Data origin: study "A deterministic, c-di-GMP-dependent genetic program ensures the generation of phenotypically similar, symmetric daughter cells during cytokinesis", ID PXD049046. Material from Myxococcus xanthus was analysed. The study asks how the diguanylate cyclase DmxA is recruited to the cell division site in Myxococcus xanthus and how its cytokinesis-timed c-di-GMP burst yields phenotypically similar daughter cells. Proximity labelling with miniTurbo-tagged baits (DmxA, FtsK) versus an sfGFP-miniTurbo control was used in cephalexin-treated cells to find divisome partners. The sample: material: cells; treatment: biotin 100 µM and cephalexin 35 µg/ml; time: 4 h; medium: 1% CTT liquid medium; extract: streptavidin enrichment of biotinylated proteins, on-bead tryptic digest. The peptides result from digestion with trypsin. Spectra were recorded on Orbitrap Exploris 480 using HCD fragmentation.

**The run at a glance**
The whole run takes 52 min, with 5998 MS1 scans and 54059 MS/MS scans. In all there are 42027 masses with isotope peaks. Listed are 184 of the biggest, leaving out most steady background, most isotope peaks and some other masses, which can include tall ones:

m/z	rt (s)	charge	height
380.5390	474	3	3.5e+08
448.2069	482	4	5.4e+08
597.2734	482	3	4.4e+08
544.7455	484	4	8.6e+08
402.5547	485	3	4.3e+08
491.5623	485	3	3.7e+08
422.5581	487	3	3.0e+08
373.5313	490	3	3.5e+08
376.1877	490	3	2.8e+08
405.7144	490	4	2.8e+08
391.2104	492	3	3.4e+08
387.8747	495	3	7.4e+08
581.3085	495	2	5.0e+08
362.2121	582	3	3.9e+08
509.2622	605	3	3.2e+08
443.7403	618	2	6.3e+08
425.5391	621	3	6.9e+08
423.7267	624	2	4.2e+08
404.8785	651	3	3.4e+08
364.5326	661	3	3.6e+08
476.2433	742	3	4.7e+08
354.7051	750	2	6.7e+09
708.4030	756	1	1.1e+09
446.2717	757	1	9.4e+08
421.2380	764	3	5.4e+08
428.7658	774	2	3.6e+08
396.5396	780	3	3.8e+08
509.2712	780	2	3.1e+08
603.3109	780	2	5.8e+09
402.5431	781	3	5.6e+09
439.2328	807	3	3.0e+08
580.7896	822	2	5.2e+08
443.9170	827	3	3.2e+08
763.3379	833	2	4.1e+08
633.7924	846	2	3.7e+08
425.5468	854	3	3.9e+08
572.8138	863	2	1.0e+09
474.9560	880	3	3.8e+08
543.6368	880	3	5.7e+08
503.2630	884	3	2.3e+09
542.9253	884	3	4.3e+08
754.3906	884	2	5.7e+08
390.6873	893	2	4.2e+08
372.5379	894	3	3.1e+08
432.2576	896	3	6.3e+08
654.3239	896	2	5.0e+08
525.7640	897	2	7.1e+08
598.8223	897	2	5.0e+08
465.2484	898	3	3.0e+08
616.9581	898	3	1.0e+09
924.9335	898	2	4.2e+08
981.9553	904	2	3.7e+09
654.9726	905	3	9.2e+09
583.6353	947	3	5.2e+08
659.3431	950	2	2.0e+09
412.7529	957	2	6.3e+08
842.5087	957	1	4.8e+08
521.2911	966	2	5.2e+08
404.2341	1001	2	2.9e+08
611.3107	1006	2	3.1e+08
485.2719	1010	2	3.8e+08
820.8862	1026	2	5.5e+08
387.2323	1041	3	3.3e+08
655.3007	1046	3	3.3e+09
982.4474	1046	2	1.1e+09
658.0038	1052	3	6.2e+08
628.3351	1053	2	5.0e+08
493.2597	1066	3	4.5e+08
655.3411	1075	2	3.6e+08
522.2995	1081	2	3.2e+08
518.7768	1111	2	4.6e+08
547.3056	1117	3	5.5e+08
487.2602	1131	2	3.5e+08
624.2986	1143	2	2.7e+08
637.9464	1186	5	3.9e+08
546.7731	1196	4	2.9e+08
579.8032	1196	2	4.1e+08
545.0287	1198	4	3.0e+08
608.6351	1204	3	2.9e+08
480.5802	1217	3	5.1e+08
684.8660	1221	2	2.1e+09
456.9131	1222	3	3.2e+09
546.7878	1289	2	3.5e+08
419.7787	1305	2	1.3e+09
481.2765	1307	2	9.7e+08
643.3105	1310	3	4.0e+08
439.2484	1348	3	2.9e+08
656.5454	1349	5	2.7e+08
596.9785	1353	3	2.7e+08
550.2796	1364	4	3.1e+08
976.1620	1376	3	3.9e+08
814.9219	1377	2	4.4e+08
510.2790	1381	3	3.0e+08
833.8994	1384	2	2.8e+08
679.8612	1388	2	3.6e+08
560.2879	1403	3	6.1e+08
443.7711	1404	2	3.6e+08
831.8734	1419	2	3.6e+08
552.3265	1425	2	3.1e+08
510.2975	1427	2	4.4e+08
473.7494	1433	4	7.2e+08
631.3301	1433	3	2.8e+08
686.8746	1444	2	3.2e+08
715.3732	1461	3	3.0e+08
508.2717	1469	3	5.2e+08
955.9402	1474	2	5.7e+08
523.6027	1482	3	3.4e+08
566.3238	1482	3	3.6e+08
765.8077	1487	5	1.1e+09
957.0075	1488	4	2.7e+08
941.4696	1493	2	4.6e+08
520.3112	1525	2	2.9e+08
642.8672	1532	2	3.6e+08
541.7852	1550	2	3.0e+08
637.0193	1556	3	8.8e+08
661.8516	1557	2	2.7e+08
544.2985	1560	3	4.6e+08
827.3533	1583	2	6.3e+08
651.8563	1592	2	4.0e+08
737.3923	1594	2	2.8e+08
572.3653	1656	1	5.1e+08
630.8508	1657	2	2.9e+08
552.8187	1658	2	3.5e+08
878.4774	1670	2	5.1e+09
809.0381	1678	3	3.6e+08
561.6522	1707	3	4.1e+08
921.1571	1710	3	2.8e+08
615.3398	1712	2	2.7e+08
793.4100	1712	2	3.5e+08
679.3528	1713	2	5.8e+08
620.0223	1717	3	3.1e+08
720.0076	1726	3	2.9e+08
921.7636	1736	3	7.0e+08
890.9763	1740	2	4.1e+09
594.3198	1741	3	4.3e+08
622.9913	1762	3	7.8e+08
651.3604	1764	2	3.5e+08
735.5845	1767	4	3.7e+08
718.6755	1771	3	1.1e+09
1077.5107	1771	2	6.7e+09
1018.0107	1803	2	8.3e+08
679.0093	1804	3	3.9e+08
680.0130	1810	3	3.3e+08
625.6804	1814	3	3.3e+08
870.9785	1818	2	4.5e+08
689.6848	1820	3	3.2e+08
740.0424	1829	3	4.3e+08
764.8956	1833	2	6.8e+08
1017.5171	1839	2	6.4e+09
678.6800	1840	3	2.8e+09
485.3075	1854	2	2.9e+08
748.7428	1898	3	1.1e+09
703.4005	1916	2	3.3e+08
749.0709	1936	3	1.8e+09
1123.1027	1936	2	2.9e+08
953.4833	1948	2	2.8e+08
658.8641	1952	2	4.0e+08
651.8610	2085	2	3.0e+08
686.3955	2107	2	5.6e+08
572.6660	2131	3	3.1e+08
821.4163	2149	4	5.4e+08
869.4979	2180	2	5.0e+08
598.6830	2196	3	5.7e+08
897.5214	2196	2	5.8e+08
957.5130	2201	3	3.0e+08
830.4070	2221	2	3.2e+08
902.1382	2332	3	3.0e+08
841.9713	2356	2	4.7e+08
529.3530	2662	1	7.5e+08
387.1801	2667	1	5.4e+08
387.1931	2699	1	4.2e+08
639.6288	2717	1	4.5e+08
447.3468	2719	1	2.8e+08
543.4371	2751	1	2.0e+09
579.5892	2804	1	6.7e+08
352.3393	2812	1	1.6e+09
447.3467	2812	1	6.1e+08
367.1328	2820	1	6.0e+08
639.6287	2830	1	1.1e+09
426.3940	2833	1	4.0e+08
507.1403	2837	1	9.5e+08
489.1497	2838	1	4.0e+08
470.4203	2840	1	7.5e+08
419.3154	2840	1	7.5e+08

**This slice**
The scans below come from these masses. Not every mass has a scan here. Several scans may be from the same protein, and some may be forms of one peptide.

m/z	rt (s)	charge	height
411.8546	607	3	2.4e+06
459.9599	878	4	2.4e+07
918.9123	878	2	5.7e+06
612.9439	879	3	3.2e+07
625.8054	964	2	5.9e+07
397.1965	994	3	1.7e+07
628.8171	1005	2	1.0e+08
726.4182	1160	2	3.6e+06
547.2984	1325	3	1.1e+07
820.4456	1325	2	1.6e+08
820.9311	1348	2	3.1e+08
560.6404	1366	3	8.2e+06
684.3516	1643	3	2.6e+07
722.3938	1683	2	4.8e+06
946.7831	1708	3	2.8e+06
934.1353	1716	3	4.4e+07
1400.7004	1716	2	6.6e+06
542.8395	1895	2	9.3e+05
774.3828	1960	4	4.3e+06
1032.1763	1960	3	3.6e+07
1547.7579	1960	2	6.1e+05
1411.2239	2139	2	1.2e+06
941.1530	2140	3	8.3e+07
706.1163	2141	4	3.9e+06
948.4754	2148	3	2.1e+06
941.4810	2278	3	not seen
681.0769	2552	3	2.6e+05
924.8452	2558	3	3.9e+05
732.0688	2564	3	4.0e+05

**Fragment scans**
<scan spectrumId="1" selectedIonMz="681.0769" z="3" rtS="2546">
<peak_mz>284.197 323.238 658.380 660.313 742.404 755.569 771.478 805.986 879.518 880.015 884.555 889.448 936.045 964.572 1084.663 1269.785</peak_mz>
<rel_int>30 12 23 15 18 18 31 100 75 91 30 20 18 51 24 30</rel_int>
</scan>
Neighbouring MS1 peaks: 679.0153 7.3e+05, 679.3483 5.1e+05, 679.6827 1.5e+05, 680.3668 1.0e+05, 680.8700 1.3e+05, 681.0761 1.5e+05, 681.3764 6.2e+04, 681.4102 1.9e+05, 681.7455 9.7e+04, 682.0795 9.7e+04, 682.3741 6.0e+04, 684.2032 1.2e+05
Interpretation: IGLFGGAGVGKTVLLQELIR
Conf.: 90%
Next best: nothing close
Source protein: ATP synthase subunit beta (atpD, Q1CX36)
Interpreted peaks: b3 (284.20), y5 (658.38), y6 (771.48), y16^2+ (805.99), y17^2+ (879.52), y17^2+ iso1 (880.02), y7 (884.56), y18^2+ (936.05), y19^2+ (964.57), y9 (1084.66), y11 (1269.79)

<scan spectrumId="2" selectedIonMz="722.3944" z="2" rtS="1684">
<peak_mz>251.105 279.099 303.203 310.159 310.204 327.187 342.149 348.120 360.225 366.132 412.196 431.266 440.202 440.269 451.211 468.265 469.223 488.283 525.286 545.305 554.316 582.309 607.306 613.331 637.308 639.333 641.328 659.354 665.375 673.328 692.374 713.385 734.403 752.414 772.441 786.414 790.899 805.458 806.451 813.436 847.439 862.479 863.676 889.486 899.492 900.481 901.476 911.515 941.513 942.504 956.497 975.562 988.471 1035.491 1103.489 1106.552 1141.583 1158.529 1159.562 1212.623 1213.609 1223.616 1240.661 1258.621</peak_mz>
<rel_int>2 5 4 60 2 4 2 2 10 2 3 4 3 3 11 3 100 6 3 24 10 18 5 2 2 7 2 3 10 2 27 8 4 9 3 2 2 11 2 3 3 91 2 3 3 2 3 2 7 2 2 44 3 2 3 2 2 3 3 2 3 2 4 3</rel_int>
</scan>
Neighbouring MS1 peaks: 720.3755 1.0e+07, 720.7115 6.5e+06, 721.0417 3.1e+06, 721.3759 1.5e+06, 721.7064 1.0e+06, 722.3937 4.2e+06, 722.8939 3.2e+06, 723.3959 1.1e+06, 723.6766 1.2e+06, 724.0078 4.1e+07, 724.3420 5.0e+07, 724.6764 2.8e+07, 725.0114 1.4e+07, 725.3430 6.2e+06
Interpretation: GGK[+226.0776]IGLFGGAGVGK
Conf.: 90%
Next best: nothing close
Source protein: ATP synthase subunit beta (atpD, Q1CX36)
Interpreted peaks: y3 (303.20), y4 (360.23), y5 (431.27), int K[+226.0776]I-28 (440.27), b3-18 (451.21), int K[+226.0776]I (468.27), b3 (469.22), y6 (488.28), int GK[+226.0776]I (525.29), y7 (545.31), a4 (554.32), b4 (582.31), b5 (639.33), y12^2+ (665.38), y8 (692.37), precursor-18^2+ (713.39), b6-18 (734.40), b6 (752.41), y9 (805.46), y10 (862.48), b8 (956.50), y11 (975.56), b11 (1141.58), b12-17 (1223.62), b12 (1240.66)

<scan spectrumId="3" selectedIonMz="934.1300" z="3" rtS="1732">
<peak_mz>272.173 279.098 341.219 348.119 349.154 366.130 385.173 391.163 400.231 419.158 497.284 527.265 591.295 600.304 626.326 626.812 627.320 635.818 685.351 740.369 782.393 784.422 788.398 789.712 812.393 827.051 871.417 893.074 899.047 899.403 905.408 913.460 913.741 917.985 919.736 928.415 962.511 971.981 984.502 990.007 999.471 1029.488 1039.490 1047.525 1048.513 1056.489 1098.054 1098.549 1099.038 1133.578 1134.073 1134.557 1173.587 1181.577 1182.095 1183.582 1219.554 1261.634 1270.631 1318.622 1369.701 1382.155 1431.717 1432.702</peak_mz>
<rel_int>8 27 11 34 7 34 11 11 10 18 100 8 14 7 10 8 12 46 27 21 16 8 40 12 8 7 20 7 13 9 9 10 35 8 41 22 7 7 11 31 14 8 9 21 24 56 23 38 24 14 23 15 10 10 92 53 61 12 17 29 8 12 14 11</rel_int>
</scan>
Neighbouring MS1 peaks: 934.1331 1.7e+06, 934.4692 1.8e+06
Interpretation: VIQTDNLEASQAVLVYGQMNEPPGAR
Conf.: 90%
Next best: nothing close
Source protein: ATP synthase subunit beta (atpD, Q1CX36)
Interpreted peaks: b3 (341.22), y4 (400.23), y5 (497.28), y6 (626.33), y7 (740.37), b7 (784.42), y8 (871.42), b8 (913.46), b9 (984.50), y9 (999.47), y10 (1056.49), b11-18 (1181.58), y11 (1219.55), b12 (1270.63), y12 (1318.62), b13 (1369.70), y13 (1431.72)

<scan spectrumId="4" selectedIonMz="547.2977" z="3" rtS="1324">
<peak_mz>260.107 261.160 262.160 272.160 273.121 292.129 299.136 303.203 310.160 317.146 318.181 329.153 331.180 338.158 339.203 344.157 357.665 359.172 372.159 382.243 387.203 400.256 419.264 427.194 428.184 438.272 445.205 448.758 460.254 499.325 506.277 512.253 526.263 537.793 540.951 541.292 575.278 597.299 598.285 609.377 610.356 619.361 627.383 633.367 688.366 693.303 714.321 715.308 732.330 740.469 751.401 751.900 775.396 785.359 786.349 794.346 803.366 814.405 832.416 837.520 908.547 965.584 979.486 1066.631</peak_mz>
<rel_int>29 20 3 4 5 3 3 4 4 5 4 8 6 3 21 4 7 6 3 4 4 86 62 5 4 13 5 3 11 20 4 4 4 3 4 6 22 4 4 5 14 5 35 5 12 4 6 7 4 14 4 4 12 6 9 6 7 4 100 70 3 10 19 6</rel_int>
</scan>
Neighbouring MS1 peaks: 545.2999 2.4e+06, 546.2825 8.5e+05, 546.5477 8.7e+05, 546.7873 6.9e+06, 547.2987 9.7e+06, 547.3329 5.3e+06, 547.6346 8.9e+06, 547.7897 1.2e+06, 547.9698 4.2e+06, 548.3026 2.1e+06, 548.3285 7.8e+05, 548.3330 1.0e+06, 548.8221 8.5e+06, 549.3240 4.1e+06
Interpretation: GMAVTNTGAPIQVPVGK
Conf.: 99%
Next best: nothing close
Source protein: ATP synthase subunit beta (atpD, Q1CX36)
Interpreted peaks: b3 (260.11), int AVT (272.16), int NTG (273.12), int TNT-18 (299.14), y3 (303.20), int TNT (317.15), a4 (331.18), int PIQ (339.20), int NTGA (344.16), b4 (359.17), y4-18 (382.24), y4 (400.26), y8^2+ (419.26), int PIQV (438.27), y5 (499.33), precursor-18^3+ (541.29), y6-17 (610.36), y6 (627.38), b8-18 (714.32), b8-17 (715.31), b8 (732.33), y7 (740.47), b9-18 (785.36), b9-17 (786.35), b9 (803.37), y8 (837.52), y9 (908.55), y10 (965.58), y11 (1066.63)
Apparently also in the isolation window: LFGSIDAVDR (2+), giving b2 (261.16), b3 (318.18), y4 (460.25), y5 (575.28), y6 (688.37), y7 (775.40), y8 (832.42), y9 (979.49)

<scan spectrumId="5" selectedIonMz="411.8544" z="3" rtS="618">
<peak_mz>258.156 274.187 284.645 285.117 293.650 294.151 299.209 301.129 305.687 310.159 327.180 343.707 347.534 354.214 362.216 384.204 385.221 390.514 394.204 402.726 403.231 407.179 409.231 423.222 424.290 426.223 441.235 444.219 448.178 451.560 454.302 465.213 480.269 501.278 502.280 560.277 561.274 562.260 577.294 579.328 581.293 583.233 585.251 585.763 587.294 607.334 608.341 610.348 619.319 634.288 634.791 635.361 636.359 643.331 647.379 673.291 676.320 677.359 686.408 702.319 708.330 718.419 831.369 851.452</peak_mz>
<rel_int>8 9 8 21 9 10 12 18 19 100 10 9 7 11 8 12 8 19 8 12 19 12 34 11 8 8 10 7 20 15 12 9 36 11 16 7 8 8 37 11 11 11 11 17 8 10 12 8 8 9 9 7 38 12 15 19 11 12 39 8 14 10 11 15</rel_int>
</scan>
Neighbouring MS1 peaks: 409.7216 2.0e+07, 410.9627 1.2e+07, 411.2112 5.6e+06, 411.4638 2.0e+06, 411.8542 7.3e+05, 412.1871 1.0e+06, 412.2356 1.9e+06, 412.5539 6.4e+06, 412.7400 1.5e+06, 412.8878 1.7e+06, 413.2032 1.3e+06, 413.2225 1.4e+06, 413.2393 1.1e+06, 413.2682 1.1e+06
Interpretation: TREGNDLYHE
Conf.: 75%
Next best: something unlisted (25%)
Source protein: ATP synthase subunit beta (atpD, Q1CX36), if the peptide is right
Interpreted peaks: b2 (258.16), y2 (285.12), b4 (444.22), y3 (448.18), y4 (561.27), b6 (673.29)

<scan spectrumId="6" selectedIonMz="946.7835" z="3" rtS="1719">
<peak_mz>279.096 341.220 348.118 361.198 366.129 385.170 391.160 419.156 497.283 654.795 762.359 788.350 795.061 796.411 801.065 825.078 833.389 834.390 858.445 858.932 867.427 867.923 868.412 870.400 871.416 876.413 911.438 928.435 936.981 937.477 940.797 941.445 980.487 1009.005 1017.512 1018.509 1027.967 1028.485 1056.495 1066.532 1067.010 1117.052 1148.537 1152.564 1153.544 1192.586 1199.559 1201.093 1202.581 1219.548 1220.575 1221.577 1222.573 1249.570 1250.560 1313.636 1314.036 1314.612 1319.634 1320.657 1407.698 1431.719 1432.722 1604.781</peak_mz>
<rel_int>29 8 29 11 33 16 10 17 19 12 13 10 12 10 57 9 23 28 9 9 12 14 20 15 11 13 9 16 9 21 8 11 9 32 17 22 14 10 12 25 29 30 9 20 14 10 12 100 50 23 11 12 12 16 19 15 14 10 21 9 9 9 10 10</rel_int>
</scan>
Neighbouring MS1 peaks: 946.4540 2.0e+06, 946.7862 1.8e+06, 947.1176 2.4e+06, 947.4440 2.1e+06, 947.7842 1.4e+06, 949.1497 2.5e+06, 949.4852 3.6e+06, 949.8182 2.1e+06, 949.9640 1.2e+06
Interpretation: VIQTDNLEASQAVLVYGQMNEPPGAR, carrying a calcium ion in place of two protons (+37.947 Da) at an undetermined site
Conf.: 40%
Next best: something unlisted (60%)
Source protein: ATP synthase subunit beta (atpD, Q1CX36), if the peptide is right
Interpreted peaks: b3 (341.22), y5 (497.28), y23^3+ (833.39), y8 (871.42), precursor-18^3+ (940.80), y19^2+ (1027.97), y10 (1056.50), y11 (1219.55), y23^2+ (1249.57), y13 (1431.72), y13 iso1 (1432.72)

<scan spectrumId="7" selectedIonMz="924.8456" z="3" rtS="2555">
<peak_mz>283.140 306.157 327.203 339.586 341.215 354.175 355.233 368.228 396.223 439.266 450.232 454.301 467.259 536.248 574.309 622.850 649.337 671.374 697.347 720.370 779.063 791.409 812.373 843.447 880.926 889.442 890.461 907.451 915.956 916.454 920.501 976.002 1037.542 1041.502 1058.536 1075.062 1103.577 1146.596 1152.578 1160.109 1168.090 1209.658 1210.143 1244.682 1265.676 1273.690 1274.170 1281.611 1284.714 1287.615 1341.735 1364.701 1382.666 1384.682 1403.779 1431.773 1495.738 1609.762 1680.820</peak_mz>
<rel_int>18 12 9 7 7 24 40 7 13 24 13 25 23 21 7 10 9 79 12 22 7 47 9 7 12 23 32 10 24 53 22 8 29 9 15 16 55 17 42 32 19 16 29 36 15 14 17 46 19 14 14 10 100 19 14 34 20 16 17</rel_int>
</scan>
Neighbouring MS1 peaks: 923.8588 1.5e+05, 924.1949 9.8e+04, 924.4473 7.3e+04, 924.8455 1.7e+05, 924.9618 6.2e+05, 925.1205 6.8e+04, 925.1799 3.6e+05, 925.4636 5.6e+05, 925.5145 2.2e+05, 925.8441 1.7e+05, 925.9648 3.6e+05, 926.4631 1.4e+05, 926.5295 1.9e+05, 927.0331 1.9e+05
Interpretation: IIQVLGPVVDVEFPPGGLPEVYTALK, carrying a sodium ion in place of a proton (+21.982 Da) at an undetermined site
Conf.: 40%
Next best: something unlisted (60%)
Source protein: ATP synthase subunit beta (atpD, Q1CX36), if the peptide is right
Interpreted peaks: b3 (355.23), b4 (454.30), y12^2+ (622.85), y13^2+ (671.37), y8 (920.50), y20^2+ (1075.06), y21^2+ (1103.58), y22^2+ (1160.11), y23^2+ (1209.66), y12 (1244.68), y24^2+ (1273.69), b12 (1284.71), y13 (1341.74), a13 (1403.78), b13 (1431.77)

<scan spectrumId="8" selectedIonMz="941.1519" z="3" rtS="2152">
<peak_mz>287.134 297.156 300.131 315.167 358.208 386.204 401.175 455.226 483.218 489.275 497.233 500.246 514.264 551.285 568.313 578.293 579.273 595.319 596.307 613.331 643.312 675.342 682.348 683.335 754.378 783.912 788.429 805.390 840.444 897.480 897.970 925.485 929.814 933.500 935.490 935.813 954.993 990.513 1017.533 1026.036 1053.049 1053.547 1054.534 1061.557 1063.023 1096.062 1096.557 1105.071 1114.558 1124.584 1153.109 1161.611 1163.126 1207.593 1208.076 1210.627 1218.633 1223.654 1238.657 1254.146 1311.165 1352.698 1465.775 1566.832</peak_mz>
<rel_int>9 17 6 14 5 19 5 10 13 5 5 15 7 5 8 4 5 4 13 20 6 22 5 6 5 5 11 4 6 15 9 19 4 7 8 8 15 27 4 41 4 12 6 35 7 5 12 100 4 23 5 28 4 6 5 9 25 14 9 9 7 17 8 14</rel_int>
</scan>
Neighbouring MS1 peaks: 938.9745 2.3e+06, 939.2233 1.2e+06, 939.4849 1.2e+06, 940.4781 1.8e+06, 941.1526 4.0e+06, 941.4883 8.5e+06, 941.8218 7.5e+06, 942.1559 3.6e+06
Interpretation: VTNANLSAAADNLTLEVAQHLGENTVR
Conf.: 99%
Next best: nothing close
Source protein: ATP synthase subunit beta (atpD, Q1CX36)
Interpreted peaks: int TNA (287.13), b3-18 (297.16), int NAN (300.13), b3 (315.17), y3-17 (358.21), b4 (386.20), b5-17 (483.22), y4 (489.28), b5 (500.25), b6-18 (595.32), b6-17 (596.31), b6 (613.33), y6 (675.34), b7-18 (682.35), b7-17 (683.34), b8-17 (754.38), y14^2+ (783.91), y7 (788.43), y16^2+ (897.48), y8 (925.49), precursor-17^3+ (935.49), y17^2+ (954.99), y18^2+ (990.51), b20^2+ (1017.53), y19^2+ (1026.04), y20-17^2+ (1053.05), y9 (1053.55), y20^2+ (1061.56), y21-18^2+ (1096.06), y21-17^2+ (1096.56), y21^2+ (1105.07), y10 (1124.58), y22-17^2+ (1153.11), y22^2+ (1161.61), y23^2+ (1218.63), y11 (1223.65), y24^2+ (1254.15), y25^2+ (1311.17), y12 (1352.70), y13 (1465.78), y14 (1566.83)

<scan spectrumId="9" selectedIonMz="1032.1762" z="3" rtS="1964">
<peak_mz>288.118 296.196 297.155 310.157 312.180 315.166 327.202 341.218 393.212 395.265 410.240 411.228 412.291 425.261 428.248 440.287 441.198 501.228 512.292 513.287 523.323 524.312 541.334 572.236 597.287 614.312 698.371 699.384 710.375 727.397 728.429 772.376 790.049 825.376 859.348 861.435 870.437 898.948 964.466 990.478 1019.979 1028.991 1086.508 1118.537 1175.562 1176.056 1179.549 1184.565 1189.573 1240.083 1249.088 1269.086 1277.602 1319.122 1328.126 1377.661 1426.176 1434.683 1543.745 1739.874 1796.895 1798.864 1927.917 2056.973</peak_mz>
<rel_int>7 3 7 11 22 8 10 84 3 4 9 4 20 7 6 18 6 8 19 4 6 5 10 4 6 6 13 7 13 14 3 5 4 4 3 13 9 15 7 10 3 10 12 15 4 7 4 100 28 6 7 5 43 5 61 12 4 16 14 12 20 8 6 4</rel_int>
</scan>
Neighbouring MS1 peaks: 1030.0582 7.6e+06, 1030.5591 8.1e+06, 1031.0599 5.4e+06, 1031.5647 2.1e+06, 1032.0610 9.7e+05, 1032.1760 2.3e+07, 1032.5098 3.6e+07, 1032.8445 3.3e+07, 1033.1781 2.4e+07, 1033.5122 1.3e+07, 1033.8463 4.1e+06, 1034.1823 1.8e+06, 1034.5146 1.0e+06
Interpretation: ILNVTGEPVDEMGPVK[+226.0776]AQEYWSIHR
Conf.: 90%
Next best: nothing close
Source protein: ATP synthase subunit beta (atpD, Q1CX36)
Interpreted peaks: int TGE (288.12), int NVT-18 (297.16), y2 (312.18), int NVT (315.17), int LNV (327.20), b3 (341.22), a4 (412.29), y3 (425.26), int LNVT (428.25), b4 (440.29), int EPVD (441.20), y4 (512.29), b5-18 (523.32), b5-17 (524.31), b5 (541.33), int PVDEM (572.24), y5 (698.37), b7-17 (710.38), b7 (727.40), y10^2+ (772.38), y6 (861.44), y12^2+ (870.44), y13^2+ (898.95), y14^2+ (964.47), y7 (990.48), y15-18^2+ (1019.98), y15^2+ (1028.99), y16^2+ (1086.51), y8 (1118.54), y18-18^2+ (1175.56), y18-17^2+ (1176.06), y18^2+ (1184.57), y9 (1189.57), y19-18^2+ (1240.08), y19^2+ (1249.09), y20-17^2+ (1269.09), y20^2+ (1277.60), y21-18^2+ (1319.12), y21^2+ (1328.13), y22^2+ (1377.66), y23-17^2+ (1426.18), y23^2+ (1434.68), y10 (1543.75), y12 (1739.87), y13 (1796.90), y14 (1927.92), y15 (2056.97)

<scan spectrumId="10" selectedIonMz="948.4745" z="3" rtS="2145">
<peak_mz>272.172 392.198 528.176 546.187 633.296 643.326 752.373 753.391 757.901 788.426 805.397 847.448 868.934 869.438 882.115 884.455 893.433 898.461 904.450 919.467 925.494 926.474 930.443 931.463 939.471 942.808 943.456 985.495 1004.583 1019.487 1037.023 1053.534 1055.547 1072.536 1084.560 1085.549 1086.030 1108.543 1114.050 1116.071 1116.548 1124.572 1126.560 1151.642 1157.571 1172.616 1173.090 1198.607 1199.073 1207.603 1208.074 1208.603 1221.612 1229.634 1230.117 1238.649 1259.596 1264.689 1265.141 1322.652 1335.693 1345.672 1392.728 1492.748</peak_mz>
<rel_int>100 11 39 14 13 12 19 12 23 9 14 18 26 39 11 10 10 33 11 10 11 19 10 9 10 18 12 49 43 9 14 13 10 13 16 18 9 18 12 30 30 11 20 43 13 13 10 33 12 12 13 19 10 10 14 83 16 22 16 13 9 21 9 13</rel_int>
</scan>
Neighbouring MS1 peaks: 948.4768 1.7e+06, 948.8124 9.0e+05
Interpretation: VTNANLSAAADNLTLEVAQHLGENTVR plus a sodium ion in place of a proton (+21.982 Da), site not determined
Conf.: 40%
Next best: something unlisted (60%)
Source protein: ATP synthase subunit beta (atpD, Q1CX36), if the peptide is right
Interpreted peaks: b8-18 (753.39), y7 (788.43), y8 (925.49), precursor-17^3+ (942.81), b20-18^2+ (1019.49), y19^2+ (1037.02), y9 (1053.53), y20^2+ (1072.54), y21^2+ (1116.07), y10 (1124.57), y22^2+ (1172.62), y23^2+ (1229.63), y24^2+ (1265.14)

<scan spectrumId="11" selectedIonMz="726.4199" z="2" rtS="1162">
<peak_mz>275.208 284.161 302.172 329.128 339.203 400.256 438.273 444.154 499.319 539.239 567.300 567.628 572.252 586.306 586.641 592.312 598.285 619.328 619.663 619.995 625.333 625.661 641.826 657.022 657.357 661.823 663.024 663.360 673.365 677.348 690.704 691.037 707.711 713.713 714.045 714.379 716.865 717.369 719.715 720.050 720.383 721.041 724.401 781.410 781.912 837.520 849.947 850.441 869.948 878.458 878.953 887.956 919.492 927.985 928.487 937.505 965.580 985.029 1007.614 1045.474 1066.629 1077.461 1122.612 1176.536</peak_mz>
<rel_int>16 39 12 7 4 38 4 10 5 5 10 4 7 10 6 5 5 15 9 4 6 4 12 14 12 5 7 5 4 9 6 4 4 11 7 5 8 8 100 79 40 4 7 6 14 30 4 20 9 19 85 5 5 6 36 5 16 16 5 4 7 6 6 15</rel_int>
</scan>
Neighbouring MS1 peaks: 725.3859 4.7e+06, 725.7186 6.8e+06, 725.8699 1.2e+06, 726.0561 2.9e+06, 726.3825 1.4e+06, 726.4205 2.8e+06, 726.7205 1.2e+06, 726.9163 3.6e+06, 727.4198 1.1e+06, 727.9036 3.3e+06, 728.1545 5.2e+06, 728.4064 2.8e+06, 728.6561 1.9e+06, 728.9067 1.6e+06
Relative to scan 4, the neutral mass is about 188.05 Da lighter. Shared peaks include that scan's y4, y5, y8, y10 and y11.
Interpretation: AVTNTGAPIQVPVGK
Conf.: 55%
Next best: something unlisted (45%)
Source protein: ATP synthase subunit beta (atpD, Q1CX36), if the peptide is right
Interpreted peaks: y4 (400.26), y5 (499.32), b7-17 (598.29), y8 (837.52), y10 (965.58), y11 (1066.63)

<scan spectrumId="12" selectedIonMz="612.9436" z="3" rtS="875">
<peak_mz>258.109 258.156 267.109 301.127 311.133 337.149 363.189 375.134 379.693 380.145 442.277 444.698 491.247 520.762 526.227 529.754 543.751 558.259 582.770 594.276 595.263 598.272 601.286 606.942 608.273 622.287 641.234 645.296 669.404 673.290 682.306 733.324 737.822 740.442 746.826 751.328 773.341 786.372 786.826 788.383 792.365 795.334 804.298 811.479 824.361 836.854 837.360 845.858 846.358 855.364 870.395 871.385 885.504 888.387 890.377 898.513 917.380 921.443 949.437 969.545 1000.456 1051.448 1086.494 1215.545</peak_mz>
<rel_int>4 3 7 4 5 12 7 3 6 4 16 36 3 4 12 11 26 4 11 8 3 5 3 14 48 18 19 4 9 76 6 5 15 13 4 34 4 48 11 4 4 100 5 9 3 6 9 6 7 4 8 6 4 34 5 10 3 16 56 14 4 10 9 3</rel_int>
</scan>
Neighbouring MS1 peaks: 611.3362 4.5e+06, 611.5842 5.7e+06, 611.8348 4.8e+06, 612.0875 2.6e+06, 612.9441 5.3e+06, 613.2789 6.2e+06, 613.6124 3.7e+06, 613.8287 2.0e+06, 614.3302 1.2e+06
Interpretation: TREGNDLYHEMQDTK
Conf.: 99%
Next best: nothing close
Source protein: ATP synthase subunit beta (atpD, Q1CX36)
Interpreted peaks: b2 (258.16), int HE (267.11), int YH (301.13), b6^2+ (337.15), y3 (363.19), int MQD (375.13), y7^2+ (444.70), y4 (491.25), y8^2+ (526.23), b9^2+ (543.75), b5 (558.26), y9^2+ (582.77), precursor-18^3+ (606.94), b10^2+ (608.27), y5 (622.29), a6 (645.30), b6 (673.29), y6-18 (733.32), b12^2+ (737.82), y6 (751.33), b7 (786.37), b13-17^2+ (786.83), b13^2+ (795.33), b14-18^2+ (836.85), b14-18^2+ iso1 (837.36), b14^2+ (845.86), b14^2+ iso1 (846.36), y7 (888.39), a8 (921.44), b8 (949.44), y8 (1051.45), b9 (1086.49), b10 (1215.55)
Apparently also in the isolation window: EQASAANIPAVR (2+), giving b2 (258.11), y4 (442.28), y6 (669.40), y7 (740.44), y8 (811.48), y9 (898.51), y10 (969.55)

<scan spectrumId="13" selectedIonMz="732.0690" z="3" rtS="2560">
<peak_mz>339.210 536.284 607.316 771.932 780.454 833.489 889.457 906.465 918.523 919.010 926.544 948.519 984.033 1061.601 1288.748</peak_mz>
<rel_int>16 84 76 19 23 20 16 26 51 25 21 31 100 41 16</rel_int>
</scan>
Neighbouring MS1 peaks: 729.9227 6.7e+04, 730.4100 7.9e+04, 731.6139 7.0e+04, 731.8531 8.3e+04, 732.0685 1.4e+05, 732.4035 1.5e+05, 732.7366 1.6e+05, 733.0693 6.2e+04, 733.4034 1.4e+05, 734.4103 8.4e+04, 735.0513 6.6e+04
Interpretation: VQMFETGIKVIDLLAPYTR
Conf.: 99%
Next best: nothing close
Source protein: ATP synthase subunit beta (atpD, Q1CX36)
Interpreted peaks: y4 (536.28), y5 (607.32), y14^2+ (780.45), y7 (833.49), y16^2+ (918.52), y8 (948.52), y17^2+ (984.03), y9 (1061.60), y11 (1288.75)

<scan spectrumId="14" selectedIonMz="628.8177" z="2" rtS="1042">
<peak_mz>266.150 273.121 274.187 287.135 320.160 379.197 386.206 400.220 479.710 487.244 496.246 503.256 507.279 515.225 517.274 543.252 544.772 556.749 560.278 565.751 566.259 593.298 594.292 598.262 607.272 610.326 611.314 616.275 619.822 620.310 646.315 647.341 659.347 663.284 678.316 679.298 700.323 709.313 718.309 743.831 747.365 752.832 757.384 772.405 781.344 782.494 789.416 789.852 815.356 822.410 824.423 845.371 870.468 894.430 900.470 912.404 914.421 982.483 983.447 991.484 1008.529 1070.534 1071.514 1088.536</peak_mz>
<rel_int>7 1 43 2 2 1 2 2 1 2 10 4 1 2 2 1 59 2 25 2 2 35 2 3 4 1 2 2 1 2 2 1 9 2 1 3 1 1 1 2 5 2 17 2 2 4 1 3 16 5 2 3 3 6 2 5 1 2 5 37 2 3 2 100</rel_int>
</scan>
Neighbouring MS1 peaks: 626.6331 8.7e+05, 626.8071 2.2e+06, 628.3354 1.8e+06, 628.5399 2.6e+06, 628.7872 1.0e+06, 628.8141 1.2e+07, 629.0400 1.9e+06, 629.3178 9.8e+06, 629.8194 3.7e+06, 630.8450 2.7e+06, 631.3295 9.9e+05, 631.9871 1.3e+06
Interpretation: APPPFTEQDVR
Conf.: 99%
Next best: nothing close
Source protein: ATP synthase subunit beta (atpD, Q1CX36)
Interpreted peaks: b3 (266.15), y2 (274.19), y8-18^2+ (487.24), y8^2+ (496.25), y4 (517.27), y9^2+ (544.77), y10^2+ (593.30), b6 (611.31), y5 (646.32), int PFTEQD (718.31), y6 (747.37), y7 (894.43), b9 (983.45), y8 (991.48), y9-18 (1070.53), y9-17 (1071.51), y9 (1088.54)

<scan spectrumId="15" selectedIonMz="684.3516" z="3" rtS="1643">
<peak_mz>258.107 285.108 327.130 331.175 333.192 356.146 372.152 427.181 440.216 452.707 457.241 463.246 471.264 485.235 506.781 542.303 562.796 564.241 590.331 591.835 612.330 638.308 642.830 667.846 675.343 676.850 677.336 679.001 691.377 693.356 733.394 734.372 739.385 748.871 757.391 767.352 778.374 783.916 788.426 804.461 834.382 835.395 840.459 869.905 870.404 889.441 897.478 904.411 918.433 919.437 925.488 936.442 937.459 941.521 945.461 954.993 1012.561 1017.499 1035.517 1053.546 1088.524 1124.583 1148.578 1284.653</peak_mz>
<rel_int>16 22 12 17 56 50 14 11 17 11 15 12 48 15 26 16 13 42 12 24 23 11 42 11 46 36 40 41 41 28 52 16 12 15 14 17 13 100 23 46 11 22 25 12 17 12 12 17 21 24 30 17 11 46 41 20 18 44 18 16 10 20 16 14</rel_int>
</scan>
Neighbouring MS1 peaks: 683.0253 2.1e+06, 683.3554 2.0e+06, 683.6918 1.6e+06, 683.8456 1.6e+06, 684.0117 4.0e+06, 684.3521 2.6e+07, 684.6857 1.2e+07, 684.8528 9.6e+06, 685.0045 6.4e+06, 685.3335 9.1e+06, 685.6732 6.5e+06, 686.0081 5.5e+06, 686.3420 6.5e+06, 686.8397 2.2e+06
Relative to scan 8, the neutral mass is about 770.40 Da lighter. The peaks in common include scan 8's y6, y7, y8, y9, y10, y14^2+, y16^2+ and y17^2+.
Interpretation: AADNLTLEVAQHLGENTVR
Conf.: 99%
Next best: nothing close
Source protein: ATP synthase subunit beta (atpD, Q1CX36)
Interpreted peaks: b3 (258.11), b4 (372.15), a5 (457.24), y8^2+ (463.25), y4-18 (471.26), b5 (485.24), y10^2+ (562.80), y11^2+ (612.33), y12-18^2+ (667.85), y6 (675.34), y12^2+ (676.85), y13^2+ (733.39), y14^2+ (783.92), y7 (788.43), y15^2+ (840.46), b17^2+ (889.44), y16^2+ (897.48), y8 (925.49), y17^2+ (954.99), y9 (1053.55), y10 (1124.58)

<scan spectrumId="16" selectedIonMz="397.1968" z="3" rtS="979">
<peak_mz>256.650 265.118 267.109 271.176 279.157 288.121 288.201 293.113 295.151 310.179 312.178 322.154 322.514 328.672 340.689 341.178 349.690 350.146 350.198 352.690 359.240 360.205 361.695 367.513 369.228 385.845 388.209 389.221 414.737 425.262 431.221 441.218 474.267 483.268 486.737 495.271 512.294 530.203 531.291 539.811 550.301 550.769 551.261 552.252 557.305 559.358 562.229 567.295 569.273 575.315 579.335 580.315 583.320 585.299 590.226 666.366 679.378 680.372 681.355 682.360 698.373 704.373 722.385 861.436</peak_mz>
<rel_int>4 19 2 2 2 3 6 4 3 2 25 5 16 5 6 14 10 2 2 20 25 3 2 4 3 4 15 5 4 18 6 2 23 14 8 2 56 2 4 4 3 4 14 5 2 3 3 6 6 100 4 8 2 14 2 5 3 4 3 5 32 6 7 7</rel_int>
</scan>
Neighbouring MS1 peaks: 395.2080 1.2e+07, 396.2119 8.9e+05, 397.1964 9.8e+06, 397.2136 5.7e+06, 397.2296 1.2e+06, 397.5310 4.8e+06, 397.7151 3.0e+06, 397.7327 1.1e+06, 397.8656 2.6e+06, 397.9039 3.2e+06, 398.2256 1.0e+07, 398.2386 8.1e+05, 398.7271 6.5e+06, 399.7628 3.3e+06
Relative to scan 9, this peptide measures about 1904.94 Da lighter. Shared peaks include scan 9's y2, y3, y4, y5 and y6.
Interpretation: AQEYWSIHR
Conf.: 99%
Next best: nothing close
Source protein: ATP synthase subunit beta (atpD, Q1CX36)
Interpreted peaks: y4^2+ (256.65), y2-17 (295.15), y2 (312.18), y5-17^2+ (341.18), y5^2+ (349.69), y3 (425.26), y6^2+ (431.22), y7-18^2+ (486.74), y4-17 (495.27), y4 (512.29), y8-18^2+ (550.77), y8-17^2+ (551.26), y5 (698.37), y6 (861.44)
Apparently also in the isolation window: AFTDALR (2+), giving y2 (288.20), y3 (359.24), y4 (474.27), y5 (575.32), y6 (722.39)

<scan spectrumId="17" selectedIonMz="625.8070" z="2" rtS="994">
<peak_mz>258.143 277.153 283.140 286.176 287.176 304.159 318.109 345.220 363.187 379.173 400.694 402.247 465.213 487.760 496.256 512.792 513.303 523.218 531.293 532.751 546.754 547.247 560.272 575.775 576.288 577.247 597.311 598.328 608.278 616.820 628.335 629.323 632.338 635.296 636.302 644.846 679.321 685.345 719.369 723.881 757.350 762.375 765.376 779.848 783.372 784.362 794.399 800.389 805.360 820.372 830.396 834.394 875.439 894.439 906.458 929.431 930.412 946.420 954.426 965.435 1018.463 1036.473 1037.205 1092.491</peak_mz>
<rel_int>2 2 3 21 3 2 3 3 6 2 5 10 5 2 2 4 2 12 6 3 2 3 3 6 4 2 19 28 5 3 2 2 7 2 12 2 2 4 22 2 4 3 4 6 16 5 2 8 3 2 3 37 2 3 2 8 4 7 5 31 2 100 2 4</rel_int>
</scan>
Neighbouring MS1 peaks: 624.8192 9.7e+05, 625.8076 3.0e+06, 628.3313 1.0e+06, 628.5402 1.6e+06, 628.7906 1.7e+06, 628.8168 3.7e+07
Interpretation: TIAMDSTEGLGR
Conf.: 99%
Next best: nothing close
Source protein: ATP synthase subunit beta (atpD, Q1CX36)
Interpreted peaks: b3 (286.18), int AMD (318.11), y4 (402.25), y5 (531.29), y6 (632.34), y7 (719.37), y8 (834.39), y9 (965.44), y10-18 (1018.46), y10 (1036.47)
Apparently also in the isolation window: RKVEDGDEYFIC[+57.0215]SEK (3+), giving y3 (363.19), y4 (523.22), y5 (636.30), y6 (783.37), b7 (800.39), b8 (929.43), b9 (1092.49)

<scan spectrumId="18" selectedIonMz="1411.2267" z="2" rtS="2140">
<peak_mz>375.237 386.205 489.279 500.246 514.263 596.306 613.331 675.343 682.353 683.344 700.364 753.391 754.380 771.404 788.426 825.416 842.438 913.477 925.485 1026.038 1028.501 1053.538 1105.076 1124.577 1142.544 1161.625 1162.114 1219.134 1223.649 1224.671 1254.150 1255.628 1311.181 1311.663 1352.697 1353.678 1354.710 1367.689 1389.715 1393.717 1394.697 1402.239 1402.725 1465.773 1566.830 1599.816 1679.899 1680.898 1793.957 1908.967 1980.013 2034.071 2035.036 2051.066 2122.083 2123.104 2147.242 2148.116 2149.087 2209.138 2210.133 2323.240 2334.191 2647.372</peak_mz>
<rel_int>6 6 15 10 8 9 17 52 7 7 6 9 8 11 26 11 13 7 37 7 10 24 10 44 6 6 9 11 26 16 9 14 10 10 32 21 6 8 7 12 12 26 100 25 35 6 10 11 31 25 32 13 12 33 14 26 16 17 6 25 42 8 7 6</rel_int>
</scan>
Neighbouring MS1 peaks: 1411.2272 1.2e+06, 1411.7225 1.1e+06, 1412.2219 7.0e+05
Same neutral mass as scan 8, at another charge and at about the same time. Shared peaks include scan 8's y12, y13, y14, y19^2+, y21^2+, y22^2+, y24^2+ and y25^2+.
Interpretation: VTNANLSAAADNLTLEVAQHLGENTVR
Conf.: 99%
Next best: nothing close
Source protein: ATP synthase subunit beta (atpD, Q1CX36)
Interpreted peaks: y3 (375.24), b4 (386.21), y4 (489.28), b5 (500.25), b6-17 (596.31), b6 (613.33), y6 (675.34), b7-18 (682.35), b7-17 (683.34), b7 (700.36), b8-18 (753.39), b8-17 (754.38), b8 (771.40), y7 (788.43), b9-17 (825.42), b9 (842.44), b10 (913.48), y8 (925.49), y19^2+ (1026.04), b11 (1028.50), y9 (1053.54), y21^2+ (1105.08), y10 (1124.58), b12 (1142.54), y22^2+ (1161.63), y11 (1223.65), y24^2+ (1254.15), b13 (1255.63), y25^2+ (1311.18), y12 (1352.70), precursor-18^2+ (1402.24), precursor-17^2+ (1402.73), y13 (1465.77), y14 (1566.83), y15 (1679.90), y15 iso1 (1680.90), y16 (1793.96), y17 (1908.97), y18 (1980.01), y19 (2051.07), y20 (2122.08), y20 iso1 (2123.10), y21 (2209.14), y21 iso1 (2210.13), b26 (2647.37)

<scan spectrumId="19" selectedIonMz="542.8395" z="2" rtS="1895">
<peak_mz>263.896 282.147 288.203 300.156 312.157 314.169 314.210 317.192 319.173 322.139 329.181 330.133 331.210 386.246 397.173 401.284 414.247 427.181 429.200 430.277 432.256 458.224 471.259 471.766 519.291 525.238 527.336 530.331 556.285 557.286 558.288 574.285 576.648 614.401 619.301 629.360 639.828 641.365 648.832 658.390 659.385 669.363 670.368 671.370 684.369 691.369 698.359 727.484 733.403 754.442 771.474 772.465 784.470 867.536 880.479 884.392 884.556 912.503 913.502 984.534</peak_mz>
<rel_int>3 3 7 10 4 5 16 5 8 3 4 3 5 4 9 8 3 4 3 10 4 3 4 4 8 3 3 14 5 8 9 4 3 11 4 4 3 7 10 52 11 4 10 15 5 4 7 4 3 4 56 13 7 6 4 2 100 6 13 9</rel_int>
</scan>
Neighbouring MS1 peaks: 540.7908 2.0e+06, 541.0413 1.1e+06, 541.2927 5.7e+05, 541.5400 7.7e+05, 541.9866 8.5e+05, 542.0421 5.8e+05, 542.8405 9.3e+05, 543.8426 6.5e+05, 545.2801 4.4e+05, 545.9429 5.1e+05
Relative to scan 1, this peptide measures about 956.54 Da lighter. Shared peaks include that scan's y5, y6 and y7.
Interpretation: TVLLQELIR
Conf.: 99%
Next best: nothing close
Source protein: ATP synthase subunit beta (atpD, Q1CX36)
Interpreted peaks: y2 (288.20), b3 (314.21), y6^2+ (386.25), y3 (401.28), y4 (530.33), y5-17 (641.37), y5 (658.39), y6-17 (754.44), y6 (771.47), y7-17 (867.54), y7 (884.56)

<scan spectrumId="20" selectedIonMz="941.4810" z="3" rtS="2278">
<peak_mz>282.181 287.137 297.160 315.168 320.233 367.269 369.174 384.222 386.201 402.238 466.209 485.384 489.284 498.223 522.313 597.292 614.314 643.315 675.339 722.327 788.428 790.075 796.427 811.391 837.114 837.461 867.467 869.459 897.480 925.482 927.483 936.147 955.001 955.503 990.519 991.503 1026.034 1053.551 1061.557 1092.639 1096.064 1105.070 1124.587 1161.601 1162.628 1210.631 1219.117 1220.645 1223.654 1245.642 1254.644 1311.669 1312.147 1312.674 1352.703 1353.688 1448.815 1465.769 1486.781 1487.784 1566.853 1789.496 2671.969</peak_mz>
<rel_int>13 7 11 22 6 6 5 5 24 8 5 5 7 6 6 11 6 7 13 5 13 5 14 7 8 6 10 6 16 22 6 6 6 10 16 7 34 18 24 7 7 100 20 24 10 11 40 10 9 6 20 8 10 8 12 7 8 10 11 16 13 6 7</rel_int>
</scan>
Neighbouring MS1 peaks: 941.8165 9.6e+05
Against scan 18, the neutral mass is about 0.98 Da heavier. The peaks in common include scan 18's y10, y11, y12, y13, y14, y19^2+, y21^2+ and y22^2+. Shifted by that mass, divided by the ion's charge: that scan's b6 to 614.31, y24^2+ to 1254.64, y25^2+ to 1311.67.
Interpretation: VTNAN[+0.9840]LSAAADNLTLEVAQHLGENTVR
Conf.: 98%
Next best: nothing close
Source protein: ATP synthase subunit beta (atpD, Q1CX36)
Interpreted peaks: int TNA (287.14), b3-18 (297.16), b3 (315.17), b4-17 (369.17), b4 (386.20), y4 (489.28), b6-17 (597.29), b6 (614.31), y6 (675.34), y7 (788.43), y16^2+ (897.48), y8 (925.48), y17^2+ (955.00), y17^2+ iso1 (955.50), y18^2+ (990.52), y19^2+ (1026.03), y9 (1053.55), y20^2+ (1061.56), y21-18^2+ (1096.06), y21^2+ (1105.07), y10 (1124.59), y22^2+ (1161.60), y23^2+ (1219.12), y11 (1223.65), y24-18^2+ (1245.64), y24^2+ (1254.64), y25^2+ (1311.67), y12 (1352.70), y26-17^2+ (1353.69), y13 (1465.77), y14 (1566.85)

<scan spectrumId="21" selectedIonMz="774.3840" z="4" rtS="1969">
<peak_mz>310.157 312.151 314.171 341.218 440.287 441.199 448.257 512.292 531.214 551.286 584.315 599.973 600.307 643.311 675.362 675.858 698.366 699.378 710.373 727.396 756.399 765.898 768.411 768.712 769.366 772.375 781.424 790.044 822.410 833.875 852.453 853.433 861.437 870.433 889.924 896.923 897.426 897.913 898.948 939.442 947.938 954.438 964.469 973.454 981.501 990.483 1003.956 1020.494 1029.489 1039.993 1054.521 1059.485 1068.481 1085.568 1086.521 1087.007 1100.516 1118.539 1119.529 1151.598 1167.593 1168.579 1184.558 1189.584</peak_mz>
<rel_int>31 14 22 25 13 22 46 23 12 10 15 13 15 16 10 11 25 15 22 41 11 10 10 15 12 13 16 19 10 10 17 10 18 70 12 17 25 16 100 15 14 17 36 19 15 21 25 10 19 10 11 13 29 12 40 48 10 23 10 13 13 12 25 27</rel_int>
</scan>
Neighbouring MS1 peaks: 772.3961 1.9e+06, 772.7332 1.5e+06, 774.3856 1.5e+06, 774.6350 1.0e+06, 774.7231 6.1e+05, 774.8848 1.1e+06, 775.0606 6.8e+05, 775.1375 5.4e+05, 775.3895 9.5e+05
Same neutral mass as scan 9, at another charge and at about the same time. Recurring here: that scan's y8, y9, y10^2+, y12^2+, y13^2+, y14^2+, y16^2+ and y18^2+.
Interpretation: ILNVTGEPVDEMGPVK[+226.0776]AQEYWSIHR
Conf.: 90%
Next best: nothing close
Source protein: ATP synthase subunit beta (atpD, Q1CX36)
Interpreted peaks: b3 (341.22), b4 (440.29), int EPVD (441.20), y4 (512.29), y14^3+ (643.31), y5 (698.37), b7-17 (710.37), b7 (727.40), y10^2+ (772.38), y18^3+ (790.04), y6 (861.44), y12^2+ (870.43), y13^2+ (898.95), y14^2+ (964.47), y7-17 (973.45), y7 (990.48), y15-17^2+ (1020.49), y16^2+ (1086.52), y8-18 (1100.52), y8 (1118.54), b11 (1167.59), y18^2+ (1184.56), y9 (1189.58)

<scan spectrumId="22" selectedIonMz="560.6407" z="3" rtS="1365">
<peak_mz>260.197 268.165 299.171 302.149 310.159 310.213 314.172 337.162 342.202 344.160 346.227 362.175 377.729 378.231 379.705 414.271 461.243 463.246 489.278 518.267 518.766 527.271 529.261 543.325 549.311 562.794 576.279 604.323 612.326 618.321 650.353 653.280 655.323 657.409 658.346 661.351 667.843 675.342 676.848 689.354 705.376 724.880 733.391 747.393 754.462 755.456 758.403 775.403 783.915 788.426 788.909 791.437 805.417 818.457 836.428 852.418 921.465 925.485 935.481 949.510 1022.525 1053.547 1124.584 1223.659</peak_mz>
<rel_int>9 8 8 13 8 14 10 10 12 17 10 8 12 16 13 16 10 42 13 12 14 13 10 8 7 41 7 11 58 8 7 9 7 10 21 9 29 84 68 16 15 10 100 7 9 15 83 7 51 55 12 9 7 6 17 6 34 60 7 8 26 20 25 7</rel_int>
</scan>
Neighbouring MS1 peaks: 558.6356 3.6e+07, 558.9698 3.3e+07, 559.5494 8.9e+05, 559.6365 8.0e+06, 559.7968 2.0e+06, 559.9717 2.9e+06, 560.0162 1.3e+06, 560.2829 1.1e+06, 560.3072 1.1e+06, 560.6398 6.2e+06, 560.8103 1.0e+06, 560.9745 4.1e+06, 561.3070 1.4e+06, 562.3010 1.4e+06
Compared with scan 15, the neutral mass is about 371.13 Da lighter. Shared peaks include scan 15's y8^2+, y9, y10, y10^2+, y11^2+, y12^2+, y13^2+ and y14^2+.
Interpretation: LTLEVAQHLGENTVR
Conf.: 99%
Next best: nothing close
Source protein: ATP synthase subunit beta (atpD, Q1CX36)
Interpreted peaks: int VAQ (299.17), b3-18 (310.21), int AQH (337.16), int LEV (342.20), y8^2+ (463.25), y4 (489.28), y9-18^2+ (518.27), y9-17^2+ (518.77), y9^2+ (527.27), y10^2+ (562.79), y11^2+ (612.33), y5 (618.32), y12-18^2+ (667.84), y6 (675.34), y12^2+ (676.85), y13-17^2+ (724.88), y13^2+ (733.39), y14-17^2+ (775.40), y14^2+ (783.92), y7 (788.43), y8 (925.49), y9 (1053.55), y10 (1124.58), y11 (1223.66)

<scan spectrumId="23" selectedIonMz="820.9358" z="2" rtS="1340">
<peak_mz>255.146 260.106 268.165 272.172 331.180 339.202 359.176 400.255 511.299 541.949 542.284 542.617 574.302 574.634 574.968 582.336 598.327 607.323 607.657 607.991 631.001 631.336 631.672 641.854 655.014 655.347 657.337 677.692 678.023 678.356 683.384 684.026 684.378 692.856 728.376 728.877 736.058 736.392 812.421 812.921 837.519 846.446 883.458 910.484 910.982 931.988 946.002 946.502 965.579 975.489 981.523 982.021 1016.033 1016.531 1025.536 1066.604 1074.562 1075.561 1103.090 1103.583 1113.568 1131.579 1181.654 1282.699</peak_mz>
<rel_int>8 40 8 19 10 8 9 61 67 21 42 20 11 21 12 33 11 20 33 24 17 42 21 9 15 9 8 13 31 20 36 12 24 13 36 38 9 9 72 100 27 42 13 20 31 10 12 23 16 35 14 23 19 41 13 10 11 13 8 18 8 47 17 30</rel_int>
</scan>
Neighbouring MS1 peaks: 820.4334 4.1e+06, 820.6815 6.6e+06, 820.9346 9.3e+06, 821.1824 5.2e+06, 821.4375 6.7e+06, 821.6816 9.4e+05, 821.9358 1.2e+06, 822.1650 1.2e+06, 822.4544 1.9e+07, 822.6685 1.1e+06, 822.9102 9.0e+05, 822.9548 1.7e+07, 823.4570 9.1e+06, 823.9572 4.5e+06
Relative to scan 4, this peptide measures about 0.99 Da heavier. Recurring here: that scan's b3, b4, y4, y8 and y10.
Interpretation: GMAVTN[+0.9840]TGAPIQVPVGK
Conf.: 70%
Next best: something unlisted (30%)
Source protein: ATP synthase subunit beta (atpD, Q1CX36), if the peptide is right
Interpreted peaks: b3 (260.11), a4 (331.18), int PIQ (339.20), b4 (359.18), y4 (400.26), y13^2+ (641.85), precursor-17^2+ (812.42), precursor-17^2+ iso1 (812.92), y8 (837.52), y10 (965.58), y12 (1181.65), y13 (1282.70)

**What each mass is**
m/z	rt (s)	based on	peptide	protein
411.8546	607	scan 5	TREGNDLYHE (uncertain)	atpD, if the peptide is right
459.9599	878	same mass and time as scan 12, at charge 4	TREGNDLYHEMQDTK	atpD
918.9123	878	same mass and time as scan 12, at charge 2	TREGNDLYHEMQDTK	atpD
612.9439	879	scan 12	TREGNDLYHEMQDTK	atpD
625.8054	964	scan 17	TIAMDSTEGLGR	atpD
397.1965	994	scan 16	AQEYWSIHR	atpD
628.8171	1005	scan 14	APPPFTEQDVR	atpD
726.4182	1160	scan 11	AVTNTGAPIQVPVGK (uncertain)	atpD, if the peptide is right
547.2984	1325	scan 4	GMAVTNTGAPIQVPVGK	atpD
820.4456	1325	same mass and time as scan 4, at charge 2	GMAVTNTGAPIQVPVGK	atpD
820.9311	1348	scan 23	GMAVTN[+0.9840]TGAPIQVPVGK (uncertain)	atpD, if the peptide is right
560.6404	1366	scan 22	LTLEVAQHLGENTVR	atpD
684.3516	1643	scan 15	AADNLTLEVAQHLGENTVR	atpD
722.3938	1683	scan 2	GGK[+226.0776]IGLFGGAGVGK	atpD
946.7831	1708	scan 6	VIQTDNLEASQAVLVYGQMNEPPGAR and a calcium ion in place of two protons (+37.947 Da), position not fixed by the fragments (only a guess)	atpD, if the peptide is right
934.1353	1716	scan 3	VIQTDNLEASQAVLVYGQMNEPPGAR	atpD
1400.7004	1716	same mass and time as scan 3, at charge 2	VIQTDNLEASQAVLVYGQMNEPPGAR	atpD
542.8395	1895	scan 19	TVLLQELIR	atpD
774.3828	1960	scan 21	ILNVTGEPVDEMGPVK[+226.0776]AQEYWSIHR	atpD
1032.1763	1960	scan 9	ILNVTGEPVDEMGPVK[+226.0776]AQEYWSIHR	atpD
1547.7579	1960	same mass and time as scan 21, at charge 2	ILNVTGEPVDEMGPVK[+226.0776]AQEYWSIHR	atpD
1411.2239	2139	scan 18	VTNANLSAAADNLTLEVAQHLGENTVR	atpD
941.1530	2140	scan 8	VTNANLSAAADNLTLEVAQHLGENTVR	atpD
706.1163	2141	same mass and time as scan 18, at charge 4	VTNANLSAAADNLTLEVAQHLGENTVR	atpD
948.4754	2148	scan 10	VTNANLSAAADNLTLEVAQHLGENTVR, carrying a sodium ion in place of a proton (+21.982 Da) at an undetermined site (only a guess)	atpD, if the peptide is right
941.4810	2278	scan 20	VTNAN[+0.9840]LSAAADNLTLEVAQHLGENTVR	atpD
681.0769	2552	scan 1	IGLFGGAGVGKTVLLQELIR	atpD
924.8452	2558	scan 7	IIQVLGPVVDVEFPPGGLPEVYTALK plus a sodium ion in place of a proton (+21.982 Da), site not determined (only a guess)	atpD, if the peptide is right
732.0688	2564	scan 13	VQMFETGIKVIDLLAPYTR	atpD

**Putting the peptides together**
- Scans 1, 2, 3, 4, 8, 9, 12, 13, 14, 15, 16, 17, 18, 19, 20, 21 and 22: 14 peptides of ATP synthase subunit beta (atpD, Q1CX36). These scans cover residues 37-92, 98-175 and 194-234 of its 481 residues. Scans 5, 6, 7, 10, 11 and 23 may belong here too.